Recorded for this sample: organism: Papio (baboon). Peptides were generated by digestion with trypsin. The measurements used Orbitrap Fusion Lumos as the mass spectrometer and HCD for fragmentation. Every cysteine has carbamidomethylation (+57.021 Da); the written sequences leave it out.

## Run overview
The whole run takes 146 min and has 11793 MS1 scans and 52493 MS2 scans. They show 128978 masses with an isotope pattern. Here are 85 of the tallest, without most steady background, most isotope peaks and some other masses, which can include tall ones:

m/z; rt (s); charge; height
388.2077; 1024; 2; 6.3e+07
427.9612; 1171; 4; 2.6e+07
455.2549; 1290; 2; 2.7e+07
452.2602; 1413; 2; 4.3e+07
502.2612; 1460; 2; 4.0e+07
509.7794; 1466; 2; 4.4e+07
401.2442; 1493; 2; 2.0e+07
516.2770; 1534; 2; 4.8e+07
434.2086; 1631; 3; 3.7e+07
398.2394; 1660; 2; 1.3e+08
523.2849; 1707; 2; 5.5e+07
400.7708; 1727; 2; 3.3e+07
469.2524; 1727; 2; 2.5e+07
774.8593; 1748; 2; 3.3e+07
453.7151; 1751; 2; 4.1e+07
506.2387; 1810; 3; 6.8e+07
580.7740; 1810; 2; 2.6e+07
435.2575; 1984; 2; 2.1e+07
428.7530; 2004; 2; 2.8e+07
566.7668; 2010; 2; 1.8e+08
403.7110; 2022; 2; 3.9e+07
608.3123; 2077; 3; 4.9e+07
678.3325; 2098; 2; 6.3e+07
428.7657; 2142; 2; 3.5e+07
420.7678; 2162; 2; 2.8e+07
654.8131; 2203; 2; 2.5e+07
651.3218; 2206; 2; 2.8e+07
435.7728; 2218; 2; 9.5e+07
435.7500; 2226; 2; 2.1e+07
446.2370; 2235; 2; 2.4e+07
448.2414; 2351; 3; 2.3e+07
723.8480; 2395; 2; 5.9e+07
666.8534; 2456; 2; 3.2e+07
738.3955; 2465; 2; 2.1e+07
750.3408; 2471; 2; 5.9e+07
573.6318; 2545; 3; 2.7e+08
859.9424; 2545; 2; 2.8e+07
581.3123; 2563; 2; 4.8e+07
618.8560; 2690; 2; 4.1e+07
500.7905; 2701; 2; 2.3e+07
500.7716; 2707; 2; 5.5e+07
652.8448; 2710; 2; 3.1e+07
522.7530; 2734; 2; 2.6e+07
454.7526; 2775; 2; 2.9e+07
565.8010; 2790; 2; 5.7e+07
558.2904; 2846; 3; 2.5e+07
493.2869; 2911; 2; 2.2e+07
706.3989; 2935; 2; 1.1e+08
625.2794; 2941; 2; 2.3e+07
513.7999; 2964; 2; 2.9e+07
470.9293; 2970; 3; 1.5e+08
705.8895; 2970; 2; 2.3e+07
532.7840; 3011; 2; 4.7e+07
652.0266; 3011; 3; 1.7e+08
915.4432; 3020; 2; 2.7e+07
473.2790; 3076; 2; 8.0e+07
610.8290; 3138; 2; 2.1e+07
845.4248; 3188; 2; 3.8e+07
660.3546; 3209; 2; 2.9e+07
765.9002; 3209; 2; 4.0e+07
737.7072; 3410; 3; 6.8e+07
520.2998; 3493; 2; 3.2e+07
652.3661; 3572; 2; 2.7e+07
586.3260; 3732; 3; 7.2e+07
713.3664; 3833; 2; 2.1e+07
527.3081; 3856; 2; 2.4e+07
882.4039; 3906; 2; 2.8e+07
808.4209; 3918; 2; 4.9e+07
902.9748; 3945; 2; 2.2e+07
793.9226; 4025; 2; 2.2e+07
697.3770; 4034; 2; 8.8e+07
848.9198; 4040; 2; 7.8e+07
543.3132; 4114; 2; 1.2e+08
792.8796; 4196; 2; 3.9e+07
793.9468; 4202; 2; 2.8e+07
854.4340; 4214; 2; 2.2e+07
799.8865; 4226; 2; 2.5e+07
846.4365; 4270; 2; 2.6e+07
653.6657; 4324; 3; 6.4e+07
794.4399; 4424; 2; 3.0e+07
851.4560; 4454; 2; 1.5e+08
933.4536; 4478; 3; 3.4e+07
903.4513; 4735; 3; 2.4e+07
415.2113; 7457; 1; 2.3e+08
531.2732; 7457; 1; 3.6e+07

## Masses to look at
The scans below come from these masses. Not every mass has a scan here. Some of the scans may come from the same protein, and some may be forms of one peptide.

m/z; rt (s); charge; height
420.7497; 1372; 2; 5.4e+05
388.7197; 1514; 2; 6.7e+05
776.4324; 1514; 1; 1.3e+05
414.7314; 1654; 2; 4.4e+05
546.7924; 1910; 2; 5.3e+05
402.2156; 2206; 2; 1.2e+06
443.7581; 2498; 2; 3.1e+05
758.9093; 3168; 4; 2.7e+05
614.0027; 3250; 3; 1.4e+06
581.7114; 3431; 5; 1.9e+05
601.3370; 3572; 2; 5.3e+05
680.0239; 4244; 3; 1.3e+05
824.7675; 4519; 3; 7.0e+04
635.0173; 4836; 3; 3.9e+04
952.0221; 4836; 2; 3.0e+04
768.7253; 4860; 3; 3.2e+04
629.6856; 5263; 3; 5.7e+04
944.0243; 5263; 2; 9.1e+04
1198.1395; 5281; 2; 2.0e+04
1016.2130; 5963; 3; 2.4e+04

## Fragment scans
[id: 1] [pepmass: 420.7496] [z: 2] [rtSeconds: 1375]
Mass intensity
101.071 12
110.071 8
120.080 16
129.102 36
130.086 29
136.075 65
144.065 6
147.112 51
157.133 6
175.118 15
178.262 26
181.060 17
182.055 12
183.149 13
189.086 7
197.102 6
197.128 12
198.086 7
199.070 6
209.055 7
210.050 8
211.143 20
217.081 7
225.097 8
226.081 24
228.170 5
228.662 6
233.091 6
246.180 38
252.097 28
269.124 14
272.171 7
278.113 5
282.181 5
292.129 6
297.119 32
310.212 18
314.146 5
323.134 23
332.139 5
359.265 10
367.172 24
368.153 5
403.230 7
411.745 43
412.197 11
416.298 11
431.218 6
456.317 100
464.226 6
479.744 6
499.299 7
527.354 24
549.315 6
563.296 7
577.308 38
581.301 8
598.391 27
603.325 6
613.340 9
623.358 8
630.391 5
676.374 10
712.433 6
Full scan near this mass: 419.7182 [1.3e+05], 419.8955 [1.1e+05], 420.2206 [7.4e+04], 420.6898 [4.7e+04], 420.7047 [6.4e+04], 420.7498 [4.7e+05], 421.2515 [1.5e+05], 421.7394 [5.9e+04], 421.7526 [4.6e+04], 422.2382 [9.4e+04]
Rank 1: QNAAPLVK
Confidence: confident
Next best: none
From: Adenylate kinase isoenzyme 5 (AK5, A0A096N7X5, Papio anubis)
Labelled peaks:
101.071	a1
129.102	y1-H2O
130.086	y1-NH3
147.112	y1
183.149	int. PL-CO
211.143	int. PL
225.097	b2-H2O
226.081	b2-NH3
228.170	y2-H2O
228.662	y4(2+)
246.180	y2
282.181	int. APL
297.119	b3-NH3
310.212	int. PLV
314.146	b3
359.265	y3
367.172	b4-H2O
368.153	b4-NH3
411.745	prec-H2O(2+)
456.317	y4
464.226	b5-H2O
527.354	y5
577.308	b6-H2O
598.391	y6
676.374	b7-H2O
712.433	y7

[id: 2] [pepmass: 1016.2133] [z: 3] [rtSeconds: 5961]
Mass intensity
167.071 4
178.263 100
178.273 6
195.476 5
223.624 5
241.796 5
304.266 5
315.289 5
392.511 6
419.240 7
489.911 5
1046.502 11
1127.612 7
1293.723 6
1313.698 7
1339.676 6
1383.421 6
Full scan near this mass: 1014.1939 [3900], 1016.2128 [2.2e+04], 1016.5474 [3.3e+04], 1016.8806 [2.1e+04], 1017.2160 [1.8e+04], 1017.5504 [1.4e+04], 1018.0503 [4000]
Rank 1: HPALPAMVNDPPVPALLWAQEVGQVLAGR
Confidence: tentative
Next best: none
From: Seipin (BSCL2, A0A096MPF1, Papio anubis), if the peptide is right
Labelled peaks:
419.240	b4
1046.502	b10
1127.612	y11
1313.698	y12
1339.676	b13

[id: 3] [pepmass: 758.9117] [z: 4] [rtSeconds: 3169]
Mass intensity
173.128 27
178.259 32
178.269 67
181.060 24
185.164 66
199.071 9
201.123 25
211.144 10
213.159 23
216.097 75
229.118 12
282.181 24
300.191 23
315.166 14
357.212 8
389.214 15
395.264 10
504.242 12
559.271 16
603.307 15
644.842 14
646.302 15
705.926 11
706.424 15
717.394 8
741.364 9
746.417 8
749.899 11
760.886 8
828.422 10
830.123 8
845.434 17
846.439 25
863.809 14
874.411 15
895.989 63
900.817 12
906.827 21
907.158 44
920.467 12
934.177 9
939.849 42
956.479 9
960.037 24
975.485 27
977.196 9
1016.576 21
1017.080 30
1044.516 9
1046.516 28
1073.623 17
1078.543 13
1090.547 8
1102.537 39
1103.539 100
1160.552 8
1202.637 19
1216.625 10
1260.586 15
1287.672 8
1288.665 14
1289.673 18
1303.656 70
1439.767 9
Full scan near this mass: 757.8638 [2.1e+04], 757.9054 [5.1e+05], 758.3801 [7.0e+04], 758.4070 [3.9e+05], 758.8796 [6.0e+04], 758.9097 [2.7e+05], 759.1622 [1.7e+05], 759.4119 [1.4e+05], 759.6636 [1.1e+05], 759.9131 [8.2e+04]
Rank 1: SQVETDDLILKPGVVHVIDIDRGEEKK
Confidence: fairly confident
Next best: none
From: Aquaporin-4 (CHST9, A0A2I3MT76, Papio anubis)
Labelled peaks:
199.071	b2-NH3
216.097	b2
315.166	b3
746.417	y6
830.123	y22(3+)
863.809	y23(3+)
895.989	y16(2+)
906.827	y24(3+)
907.158	y24(3+)+i
939.849	y25(3+)
960.037	y17(2+)
1016.576	y18(2+)
1017.080	y18(2+)+i
1202.637	y10
Looks chimeric with: LVSIGAEEIVDGNAK/2 at m/z 757.91, with b2 213.159, b3 300.191, y4 389.214, y5 504.242, y6 603.307, y8 845.434, y11 1102.537

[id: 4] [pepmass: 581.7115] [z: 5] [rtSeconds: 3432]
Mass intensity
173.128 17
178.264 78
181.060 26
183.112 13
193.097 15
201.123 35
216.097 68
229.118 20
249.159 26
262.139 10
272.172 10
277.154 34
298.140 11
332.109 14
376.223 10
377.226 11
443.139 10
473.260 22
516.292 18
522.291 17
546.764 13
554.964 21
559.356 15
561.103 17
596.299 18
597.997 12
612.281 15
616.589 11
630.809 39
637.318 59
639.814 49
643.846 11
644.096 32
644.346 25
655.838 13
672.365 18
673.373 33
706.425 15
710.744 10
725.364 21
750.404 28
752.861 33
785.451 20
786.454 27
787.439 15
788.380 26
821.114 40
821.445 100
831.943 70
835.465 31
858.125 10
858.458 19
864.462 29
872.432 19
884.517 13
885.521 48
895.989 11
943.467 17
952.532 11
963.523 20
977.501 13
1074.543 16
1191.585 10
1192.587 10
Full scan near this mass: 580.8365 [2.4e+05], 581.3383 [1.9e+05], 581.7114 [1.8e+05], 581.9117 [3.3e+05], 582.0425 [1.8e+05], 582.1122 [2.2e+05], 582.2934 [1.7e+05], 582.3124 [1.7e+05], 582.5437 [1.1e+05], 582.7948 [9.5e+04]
Compared with scan 3, this peptide measures about 128.10 Da lighter. The peaks in common include that scan's b2. Shifted by that mass, divided by the ion's charge: that scan's y10 to 1074.543 (y9 here), y16(2+) to 831.943 (y15(2+) here), y17(2+) to 895.989 (y16(2+) here), y18(2+) to 952.532 (y17(2+) here), y22(3+) to 787.439 (y21(3+) here).
Rank 1: SQVETDDLILKPGVVHVIDIDRGEEK
Confidence: fairly confident
Next best: none
From: Aquaporin-4 (CHST9, A0A2I3MT76, Papio anubis)
Labelled peaks:
216.097	b2
298.140	b3-NH3
554.964	y15(3+)
655.838	y11(2+)
710.744	y19(3+)
787.439	y21(3+)
821.114	y22(3+)
821.445	y22(3+)+i
831.943	y15(2+)
895.989	y16(2+)
952.532	y17(2+)
1074.543	y9
Looks chimeric with: IYVISLAEPR/2 at m/z 580.84, with y2 272.172, b2 277.154, b3 376.223, y6 672.365, y7 785.451, y8 884.517

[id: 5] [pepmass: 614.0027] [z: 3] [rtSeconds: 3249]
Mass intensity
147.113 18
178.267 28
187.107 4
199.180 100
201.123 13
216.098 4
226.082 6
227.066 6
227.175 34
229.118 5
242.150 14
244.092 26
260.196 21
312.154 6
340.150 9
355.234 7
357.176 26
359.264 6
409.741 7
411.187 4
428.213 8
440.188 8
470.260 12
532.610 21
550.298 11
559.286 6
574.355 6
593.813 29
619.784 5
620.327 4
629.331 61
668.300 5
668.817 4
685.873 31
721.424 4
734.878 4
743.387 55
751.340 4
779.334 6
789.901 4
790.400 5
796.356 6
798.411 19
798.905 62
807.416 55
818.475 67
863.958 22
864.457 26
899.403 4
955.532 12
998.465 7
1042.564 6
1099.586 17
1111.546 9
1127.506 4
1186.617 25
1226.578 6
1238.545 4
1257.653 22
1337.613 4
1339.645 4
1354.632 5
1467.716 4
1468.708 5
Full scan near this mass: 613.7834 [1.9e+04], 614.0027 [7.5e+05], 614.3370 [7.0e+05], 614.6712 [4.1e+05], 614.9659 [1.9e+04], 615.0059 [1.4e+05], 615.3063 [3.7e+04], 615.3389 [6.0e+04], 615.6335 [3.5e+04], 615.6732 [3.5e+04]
Rank 1: ILQDIASGSHPFSQVLK
Confidence: confident
Next best: none
From: NADH-ubiquinone oxidoreductase 75 kDa subunit, mitochondrial (NDUFS1, A0A2I3LY04, Papio anubis)
Labelled peaks:
147.113	y1
199.180	a2
201.123	int. DI-CO
216.098	int. SQ
227.175	b2
229.118	int. DI
242.150	int. LQ
244.092	int. QD
260.196	y2
355.234	b3
357.176	int. LQD
359.264	y3
409.741	y7(2+)
428.213	int. QDIA
470.260	b4
550.298	y10(2+)
559.286	int. PFSQV
574.355	y5
593.813	y11(2+)
620.327	y12-H2O(2+)
629.331	y12(2+)
685.873	y13(2+)
721.424	y6
734.878	y14-NH3(2+)
743.387	y14(2+)
798.411	y15-H2O(2+)
798.905	y15-NH3(2+)
807.416	y15(2+)
818.475	y7
863.958	y16(2+)
864.457	y16(2+)+i
955.532	y8
1042.564	y9
1099.586	y10
1186.617	y11
1257.653	y12

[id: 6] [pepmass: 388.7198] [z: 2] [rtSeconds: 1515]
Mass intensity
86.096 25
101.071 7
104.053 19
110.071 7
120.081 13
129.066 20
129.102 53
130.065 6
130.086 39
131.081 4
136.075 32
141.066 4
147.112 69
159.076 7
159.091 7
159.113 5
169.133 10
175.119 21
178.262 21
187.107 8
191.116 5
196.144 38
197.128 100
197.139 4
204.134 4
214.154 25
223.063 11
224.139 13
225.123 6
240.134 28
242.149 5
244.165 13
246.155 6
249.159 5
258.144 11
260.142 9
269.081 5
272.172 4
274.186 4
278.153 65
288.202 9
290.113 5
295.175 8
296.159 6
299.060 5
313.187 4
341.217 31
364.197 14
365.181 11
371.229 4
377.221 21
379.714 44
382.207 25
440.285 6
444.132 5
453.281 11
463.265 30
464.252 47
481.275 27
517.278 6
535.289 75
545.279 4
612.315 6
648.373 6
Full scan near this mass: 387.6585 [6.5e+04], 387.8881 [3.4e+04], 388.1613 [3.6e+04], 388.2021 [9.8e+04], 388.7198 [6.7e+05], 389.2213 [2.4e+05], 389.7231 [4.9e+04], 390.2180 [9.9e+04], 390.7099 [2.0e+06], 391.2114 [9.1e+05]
Rank 1: QIASVMK
Confidence: confident
Next best: none
From: Aspartate aminotransferase (GOT1, A0A096P648, Papio anubis)
Labelled peaks:
86.096	imm. L/I
101.071	a1
104.053	imm. M
129.102	y1-H2O
130.086	y1-NH3
131.081	int. AS-CO
141.066	int. AS-H2O
147.112	y1
159.076	int. AS
159.113	int. SV-CO
187.107	int. SV
214.154	a2
224.139	b2-H2O
225.123	b2-NH3
240.134	int. ASV-H2O
242.149	b2
258.144	int. ASV
260.142	y2-H2O
278.153	y2
295.175	b3-H2O
296.159	b3-NH3
313.187	b3
371.229	int. IASV
377.221	y3
379.714	prec-H2O(2+)
382.207	b4-H2O
464.252	y4
481.275	b5-H2O
517.278	y5-H2O
535.289	y5
612.315	b6-H2O
648.373	y6

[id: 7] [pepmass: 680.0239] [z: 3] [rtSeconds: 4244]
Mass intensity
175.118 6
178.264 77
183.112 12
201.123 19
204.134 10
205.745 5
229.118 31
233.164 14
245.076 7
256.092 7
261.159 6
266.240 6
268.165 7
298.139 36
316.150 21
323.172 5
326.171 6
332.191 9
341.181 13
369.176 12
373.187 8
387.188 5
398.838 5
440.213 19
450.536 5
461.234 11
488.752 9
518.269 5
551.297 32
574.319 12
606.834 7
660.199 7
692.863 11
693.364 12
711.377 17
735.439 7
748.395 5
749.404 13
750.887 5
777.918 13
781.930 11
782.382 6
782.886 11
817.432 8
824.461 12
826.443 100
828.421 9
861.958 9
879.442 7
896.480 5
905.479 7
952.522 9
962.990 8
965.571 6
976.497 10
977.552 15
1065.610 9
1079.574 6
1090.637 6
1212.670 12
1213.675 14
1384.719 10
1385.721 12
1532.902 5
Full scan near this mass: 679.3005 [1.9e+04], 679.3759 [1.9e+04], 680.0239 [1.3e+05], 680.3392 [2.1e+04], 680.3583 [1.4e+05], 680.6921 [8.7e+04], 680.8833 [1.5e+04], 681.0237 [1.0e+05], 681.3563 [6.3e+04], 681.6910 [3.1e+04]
Rank 1: IDSAPGLGDFLQLHIEQGK
Confidence: confident
Next best: none
From: Neurexin-3 (NRXN3, A0A096NSA8, Papio anubis)
Labelled peaks:
201.123	a2
204.134	y2
229.118	b2
233.164	int. FL-CO
261.159	int. FL
268.165	int. PGL
298.139	b3-H2O
316.150	b3
332.191	y3
369.176	b4-H2O
387.188	b4
440.213	int. PGLGD
461.234	y4
574.319	y5
606.834	y10(2+)
692.863	y12(2+)
693.364	y12(2+)+i
749.404	y13(2+)
777.918	y14(2+)
817.432	y15-H2O(2+)
824.461	y7
826.443	y15(2+)
861.958	y16(2+)
905.479	y17(2+)
952.522	y8
962.990	y18(2+)
1065.610	y9
1212.670	y10
1213.675	y10+i
1384.719	y12
1385.721	y12+i

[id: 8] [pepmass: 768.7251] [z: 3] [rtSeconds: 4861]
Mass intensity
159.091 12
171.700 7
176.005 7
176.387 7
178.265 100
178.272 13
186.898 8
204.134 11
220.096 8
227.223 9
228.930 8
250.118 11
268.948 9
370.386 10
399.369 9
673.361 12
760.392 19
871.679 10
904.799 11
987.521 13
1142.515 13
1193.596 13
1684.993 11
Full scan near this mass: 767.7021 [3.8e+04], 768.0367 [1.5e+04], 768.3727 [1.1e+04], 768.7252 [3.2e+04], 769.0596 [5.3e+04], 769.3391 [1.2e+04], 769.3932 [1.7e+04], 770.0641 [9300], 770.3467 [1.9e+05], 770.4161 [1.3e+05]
Rank 1: GATLAFLNDEVWNLSNVQQGK
Confidence: tentative
Next best: none
From: Crystallin zeta like 1 (CRYZL1, A0A2I3N1S7, Papio anubis), if the peptide is right
Labelled peaks:
159.091	imm. W
204.134	y2
673.361	y6
760.392	y7
987.521	y9

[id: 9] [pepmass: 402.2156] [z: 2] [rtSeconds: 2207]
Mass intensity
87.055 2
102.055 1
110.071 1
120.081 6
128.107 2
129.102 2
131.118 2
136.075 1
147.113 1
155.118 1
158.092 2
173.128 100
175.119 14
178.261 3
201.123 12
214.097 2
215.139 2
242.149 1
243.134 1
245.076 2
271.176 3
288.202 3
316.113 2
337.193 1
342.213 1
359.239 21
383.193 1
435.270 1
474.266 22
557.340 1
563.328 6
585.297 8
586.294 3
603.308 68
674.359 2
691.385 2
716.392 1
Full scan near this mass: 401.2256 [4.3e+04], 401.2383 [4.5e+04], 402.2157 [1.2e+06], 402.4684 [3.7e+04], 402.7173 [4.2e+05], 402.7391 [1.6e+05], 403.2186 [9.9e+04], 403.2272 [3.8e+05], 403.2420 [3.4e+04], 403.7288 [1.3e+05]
Rank 1: SLEDALR
Confidence: confident
Next best: none
From: MICOS complex subunit MIC60 (IMMT, A0A2I3LVW0, Papio anubis)
Labelled peaks:
102.055	imm. E
158.092	y1-NH3
173.128	a2
175.119	y1
201.123	b2
215.139	int. LE-CO
243.134	int. LE
245.076	int. ED
271.176	y2-NH3
288.202	y2
316.113	int. EDA
342.213	y3-NH3
359.239	y3
474.266	y4
585.297	y5-H2O
603.308	y5
716.392	y6

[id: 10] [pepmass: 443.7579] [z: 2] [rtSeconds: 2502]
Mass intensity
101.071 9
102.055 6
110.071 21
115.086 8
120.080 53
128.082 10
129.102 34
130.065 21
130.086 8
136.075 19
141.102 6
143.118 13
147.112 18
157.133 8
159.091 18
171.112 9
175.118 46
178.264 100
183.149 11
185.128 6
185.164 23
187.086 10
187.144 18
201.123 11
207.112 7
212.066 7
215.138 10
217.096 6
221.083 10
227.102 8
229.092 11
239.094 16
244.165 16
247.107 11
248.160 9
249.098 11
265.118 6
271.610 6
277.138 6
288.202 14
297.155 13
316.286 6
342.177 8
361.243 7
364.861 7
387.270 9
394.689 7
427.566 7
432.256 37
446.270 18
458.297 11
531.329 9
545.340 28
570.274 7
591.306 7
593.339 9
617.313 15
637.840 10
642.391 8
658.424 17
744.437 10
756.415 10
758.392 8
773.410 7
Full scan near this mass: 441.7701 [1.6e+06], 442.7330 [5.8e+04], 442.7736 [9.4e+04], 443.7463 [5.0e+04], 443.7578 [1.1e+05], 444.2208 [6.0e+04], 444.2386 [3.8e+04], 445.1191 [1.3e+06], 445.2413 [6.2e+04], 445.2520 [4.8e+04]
Rank 1: NNLLGSLR
Confidence: leaning
Next best: none
From: DDHD domain containing 2 (DDHD2, A0A096MR51, Papio anubis), if the peptide is right
Labelled peaks:
175.118	y1
212.066	b2-NH3
229.092	b2
288.202	y2
342.177	b3
432.256	y4
545.340	y5
658.424	y6

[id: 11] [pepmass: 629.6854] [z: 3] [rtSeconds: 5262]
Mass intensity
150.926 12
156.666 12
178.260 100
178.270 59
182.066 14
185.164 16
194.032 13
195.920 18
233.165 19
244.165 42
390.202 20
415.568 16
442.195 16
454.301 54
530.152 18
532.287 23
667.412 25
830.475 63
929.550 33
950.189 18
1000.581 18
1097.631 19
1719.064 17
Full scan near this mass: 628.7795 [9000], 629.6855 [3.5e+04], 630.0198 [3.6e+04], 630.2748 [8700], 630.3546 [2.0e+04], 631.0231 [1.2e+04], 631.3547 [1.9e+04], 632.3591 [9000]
Rank 1: LFEMVLGPAVYNVPLPK
Confidence: confident
Next best: none
From: MICOS complex subunit MIC60 (IMMT, A0A2I3LVW0, Papio anubis)
Labelled peaks:
233.165	a2
244.165	y2
390.202	b3
454.301	y4
667.412	y6
830.475	y7
929.550	y8
1000.581	y9
1097.631	y10

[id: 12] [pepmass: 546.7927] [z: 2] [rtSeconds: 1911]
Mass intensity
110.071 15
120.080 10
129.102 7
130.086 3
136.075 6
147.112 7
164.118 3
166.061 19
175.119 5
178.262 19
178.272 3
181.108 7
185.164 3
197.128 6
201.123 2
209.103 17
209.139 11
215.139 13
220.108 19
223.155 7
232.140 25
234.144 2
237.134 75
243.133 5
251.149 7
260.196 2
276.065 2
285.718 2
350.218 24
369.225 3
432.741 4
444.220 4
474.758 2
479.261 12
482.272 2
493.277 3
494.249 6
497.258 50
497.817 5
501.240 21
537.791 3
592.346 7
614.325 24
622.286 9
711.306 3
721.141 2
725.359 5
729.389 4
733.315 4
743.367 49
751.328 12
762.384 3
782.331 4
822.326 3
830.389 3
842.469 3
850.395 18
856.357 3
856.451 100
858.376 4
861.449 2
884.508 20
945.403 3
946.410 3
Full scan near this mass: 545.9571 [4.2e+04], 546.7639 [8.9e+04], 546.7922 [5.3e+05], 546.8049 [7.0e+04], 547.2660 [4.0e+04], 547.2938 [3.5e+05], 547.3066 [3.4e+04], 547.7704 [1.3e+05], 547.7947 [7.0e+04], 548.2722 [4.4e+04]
Rank 1: VHIEIGPDGR
Confidence: confident
Next best: none
From: Heterogeneous nuclear ribonucleoprotein H1 (A0A2I3LRH7, Papio anubis)
Labelled peaks:
110.071	imm. H
175.119	y1
209.139	a2
215.139	int. IE-CO
223.155	int. HI-CO
232.140	y2
237.134	b2
243.133	int. IE
251.149	int. HI
350.218	b3
444.220	y4
479.261	b4
493.277	int. HIEI
497.258	y9(2+)
501.240	y5
537.791	prec-H2O(2+)
592.346	b5
614.325	y6
725.359	y7-H2O
743.367	y7
856.451	y8
861.449	b8

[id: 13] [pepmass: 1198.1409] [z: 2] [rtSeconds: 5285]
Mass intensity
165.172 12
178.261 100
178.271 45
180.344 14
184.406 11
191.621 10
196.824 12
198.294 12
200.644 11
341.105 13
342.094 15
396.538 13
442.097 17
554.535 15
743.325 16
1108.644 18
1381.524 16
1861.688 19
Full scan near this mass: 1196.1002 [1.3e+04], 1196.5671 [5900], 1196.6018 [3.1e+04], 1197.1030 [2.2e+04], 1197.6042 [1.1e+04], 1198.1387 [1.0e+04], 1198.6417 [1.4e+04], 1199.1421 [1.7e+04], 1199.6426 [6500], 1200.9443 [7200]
Rank 1: VYVQQNNVENVYNLGLIIFR
Confidence: tentative
Next best: none
From: Cullin-3 (CUL3, A0A096NYI1, Papio anubis), if the peptide is right
Labelled peaks:
1108.644	y9

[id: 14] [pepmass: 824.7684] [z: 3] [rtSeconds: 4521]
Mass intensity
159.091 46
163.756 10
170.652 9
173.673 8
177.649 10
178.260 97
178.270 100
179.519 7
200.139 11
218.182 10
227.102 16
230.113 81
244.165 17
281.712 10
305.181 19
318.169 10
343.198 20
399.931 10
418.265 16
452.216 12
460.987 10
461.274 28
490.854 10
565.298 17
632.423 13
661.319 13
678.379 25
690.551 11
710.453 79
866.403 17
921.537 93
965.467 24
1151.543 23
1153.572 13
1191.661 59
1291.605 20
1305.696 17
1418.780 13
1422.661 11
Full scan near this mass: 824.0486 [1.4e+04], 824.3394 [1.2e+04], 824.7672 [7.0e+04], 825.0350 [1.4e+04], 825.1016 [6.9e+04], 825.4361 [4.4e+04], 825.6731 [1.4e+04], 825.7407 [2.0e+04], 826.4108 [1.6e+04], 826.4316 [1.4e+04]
Rank 1: LVEQHGSDVWWTLPPEQLLPK
Confidence: fairly confident
Next best: none
From: Isoleucine--tRNA ligase, mitochondrial (IARS2, A0A096NAX3, Papio anubis)
Labelled peaks:
159.091	imm. W
244.165	y2
452.216	int. PPEQ
461.274	y8(2+)
565.298	int. PPEQL
678.379	int. PPEQLL
866.403	b8
921.537	y8
965.467	b9
1151.543	b10

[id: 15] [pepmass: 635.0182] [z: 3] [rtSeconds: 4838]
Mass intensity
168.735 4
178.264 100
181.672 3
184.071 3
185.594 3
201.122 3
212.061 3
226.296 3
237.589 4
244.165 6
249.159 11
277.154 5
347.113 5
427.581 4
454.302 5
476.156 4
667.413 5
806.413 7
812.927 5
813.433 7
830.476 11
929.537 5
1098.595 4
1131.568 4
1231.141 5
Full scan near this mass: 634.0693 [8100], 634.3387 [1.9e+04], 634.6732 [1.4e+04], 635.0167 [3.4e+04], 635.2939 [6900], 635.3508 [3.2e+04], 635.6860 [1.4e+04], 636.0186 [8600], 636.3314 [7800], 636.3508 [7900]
Against scan 11, this peptide measures about 16.00 Da heavier. Shared peaks include scan 11's y2, y4, y6, y7 and y8.
Rank 1: LFEM(+15.99)VLGPAVYNVPLPK
Confidence: fairly confident
Next best: none
From: MICOS complex subunit MIC60 (IMMT, A0A2I3LVW0, Papio anubis)
Labelled peaks:
244.165	y2
454.302	y4
667.413	y6
806.413	b7
813.433	y15-NH3(2+)
830.476	y7
929.537	y8

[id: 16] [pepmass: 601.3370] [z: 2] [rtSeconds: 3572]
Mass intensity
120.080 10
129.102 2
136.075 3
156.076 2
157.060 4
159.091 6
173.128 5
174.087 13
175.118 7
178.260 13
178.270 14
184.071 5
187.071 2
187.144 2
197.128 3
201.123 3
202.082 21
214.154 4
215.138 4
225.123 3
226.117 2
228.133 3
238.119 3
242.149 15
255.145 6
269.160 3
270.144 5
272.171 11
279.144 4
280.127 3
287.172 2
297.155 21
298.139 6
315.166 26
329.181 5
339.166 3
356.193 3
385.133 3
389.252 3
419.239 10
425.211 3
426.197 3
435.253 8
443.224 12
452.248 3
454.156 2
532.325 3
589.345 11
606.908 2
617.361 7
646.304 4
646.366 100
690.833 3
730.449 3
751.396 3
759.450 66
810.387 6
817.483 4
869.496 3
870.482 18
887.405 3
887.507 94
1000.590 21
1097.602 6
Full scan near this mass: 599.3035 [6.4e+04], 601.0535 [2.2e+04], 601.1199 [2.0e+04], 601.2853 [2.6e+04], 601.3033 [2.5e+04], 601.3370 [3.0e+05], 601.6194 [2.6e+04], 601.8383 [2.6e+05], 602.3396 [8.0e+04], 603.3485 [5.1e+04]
Rank 1: NSILWQKANK
Confidence: fairly confident
Next best: none
From: Titin (TTN, A0A2I3N7F4, Papio anubis)
Labelled peaks:
129.102	y1-H2O
159.091	imm. W
174.087	a2
184.071	b2-H2O
202.082	b2
287.172	a3
297.155	b3-H2O
298.139	b3-NH3
315.166	b3
870.482	b7
887.507	y7
1000.590	y8

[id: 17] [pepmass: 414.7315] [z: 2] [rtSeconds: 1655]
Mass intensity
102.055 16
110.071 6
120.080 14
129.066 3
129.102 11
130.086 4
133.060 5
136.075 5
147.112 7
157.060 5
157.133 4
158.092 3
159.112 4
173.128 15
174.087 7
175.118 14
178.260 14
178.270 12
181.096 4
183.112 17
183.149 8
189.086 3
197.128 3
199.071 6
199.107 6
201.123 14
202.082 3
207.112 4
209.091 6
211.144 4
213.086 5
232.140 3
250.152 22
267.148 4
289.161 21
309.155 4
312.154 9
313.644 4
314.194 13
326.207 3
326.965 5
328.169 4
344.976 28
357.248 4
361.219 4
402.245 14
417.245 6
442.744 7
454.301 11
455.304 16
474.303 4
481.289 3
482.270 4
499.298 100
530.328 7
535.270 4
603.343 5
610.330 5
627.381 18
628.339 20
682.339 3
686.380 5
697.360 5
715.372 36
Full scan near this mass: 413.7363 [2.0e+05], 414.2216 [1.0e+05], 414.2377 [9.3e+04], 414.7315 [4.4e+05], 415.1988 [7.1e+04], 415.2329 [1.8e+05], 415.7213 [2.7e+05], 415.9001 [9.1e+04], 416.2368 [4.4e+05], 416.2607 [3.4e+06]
Rank 1: LSEPLGGR
Confidence: confident
Next best: none
From: Deaminated glutathione amidase (NIT1, A0A096N0T0, Papio anubis)
Labelled peaks:
102.055	imm. E
158.092	y1-NH3
173.128	a2
175.118	y1
183.112	b2-H2O
183.149	int. PL-CO
201.123	b2
211.144	int. PL
232.140	y2
250.152	y5(2+)
289.161	y3
312.154	b3-H2O
402.245	y4
482.270	y5-NH3
499.298	y5
610.330	y6-H2O
628.339	y6
697.360	y7-H2O
715.372	y7

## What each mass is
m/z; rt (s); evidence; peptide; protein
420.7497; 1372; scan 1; QNAAPLVK; AK5
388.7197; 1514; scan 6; QIASVMK; GOT1
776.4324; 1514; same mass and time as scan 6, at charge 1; QIASVMK; GOT1
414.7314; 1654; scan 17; LSEPLGGR; NIT1
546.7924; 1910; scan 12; VHIEIGPDGR; Heterogeneous nuclear ribonucleoprotein H1 (A0A2I3LRH7)
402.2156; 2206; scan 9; SLEDALR; IMMT
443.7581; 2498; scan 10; NNLLGSLR (uncertain); DDHD2, if the peptide is right
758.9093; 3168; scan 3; SQVETDDLILKPGVVHVIDIDRGEEKK; CHST9
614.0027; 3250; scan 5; ILQDIASGSHPFSQVLK; NDUFS1
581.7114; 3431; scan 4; SQVETDDLILKPGVVHVIDIDRGEEK; CHST9
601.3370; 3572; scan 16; NSILWQKANK; TTN
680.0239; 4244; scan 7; IDSAPGLGDFLQLHIEQGK; NRXN3
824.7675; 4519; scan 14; LVEQHGSDVWWTLPPEQLLPK; IARS2
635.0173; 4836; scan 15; LFEM(+15.99)VLGPAVYNVPLPK; IMMT
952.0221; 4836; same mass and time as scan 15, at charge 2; LFEM(+15.99)VLGPAVYNVPLPK; IMMT
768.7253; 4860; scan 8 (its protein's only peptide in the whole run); GATLAFLNDEVWNLSNVQQGK (uncertain); CRYZL1, if the peptide is right (rests on one peptide)
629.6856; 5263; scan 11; LFEMVLGPAVYNVPLPK; IMMT
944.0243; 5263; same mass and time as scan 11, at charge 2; LFEMVLGPAVYNVPLPK; IMMT
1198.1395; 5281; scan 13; VYVQQNNVENVYNLGLIIFR (uncertain); CUL3, if the peptide is right
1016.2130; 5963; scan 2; HPALPAMVNDPPVPALLWAQEVGQVLAGR (uncertain); BSCL2, if the peptide is right

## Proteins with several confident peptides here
- Scans 3 and 4: 2 peptides of Aquaporin-4 (CHST9, A0A2I3MT76, Papio anubis). These scans cover residues 288-314 of its 326 residues.
- Scans 9, 11 and 15: 2 peptides of MICOS complex subunit MIC60 (IMMT, A0A2I3LVW0, Papio anubis). These scans cover residues 85-101 and 212-218 of its 749 residues.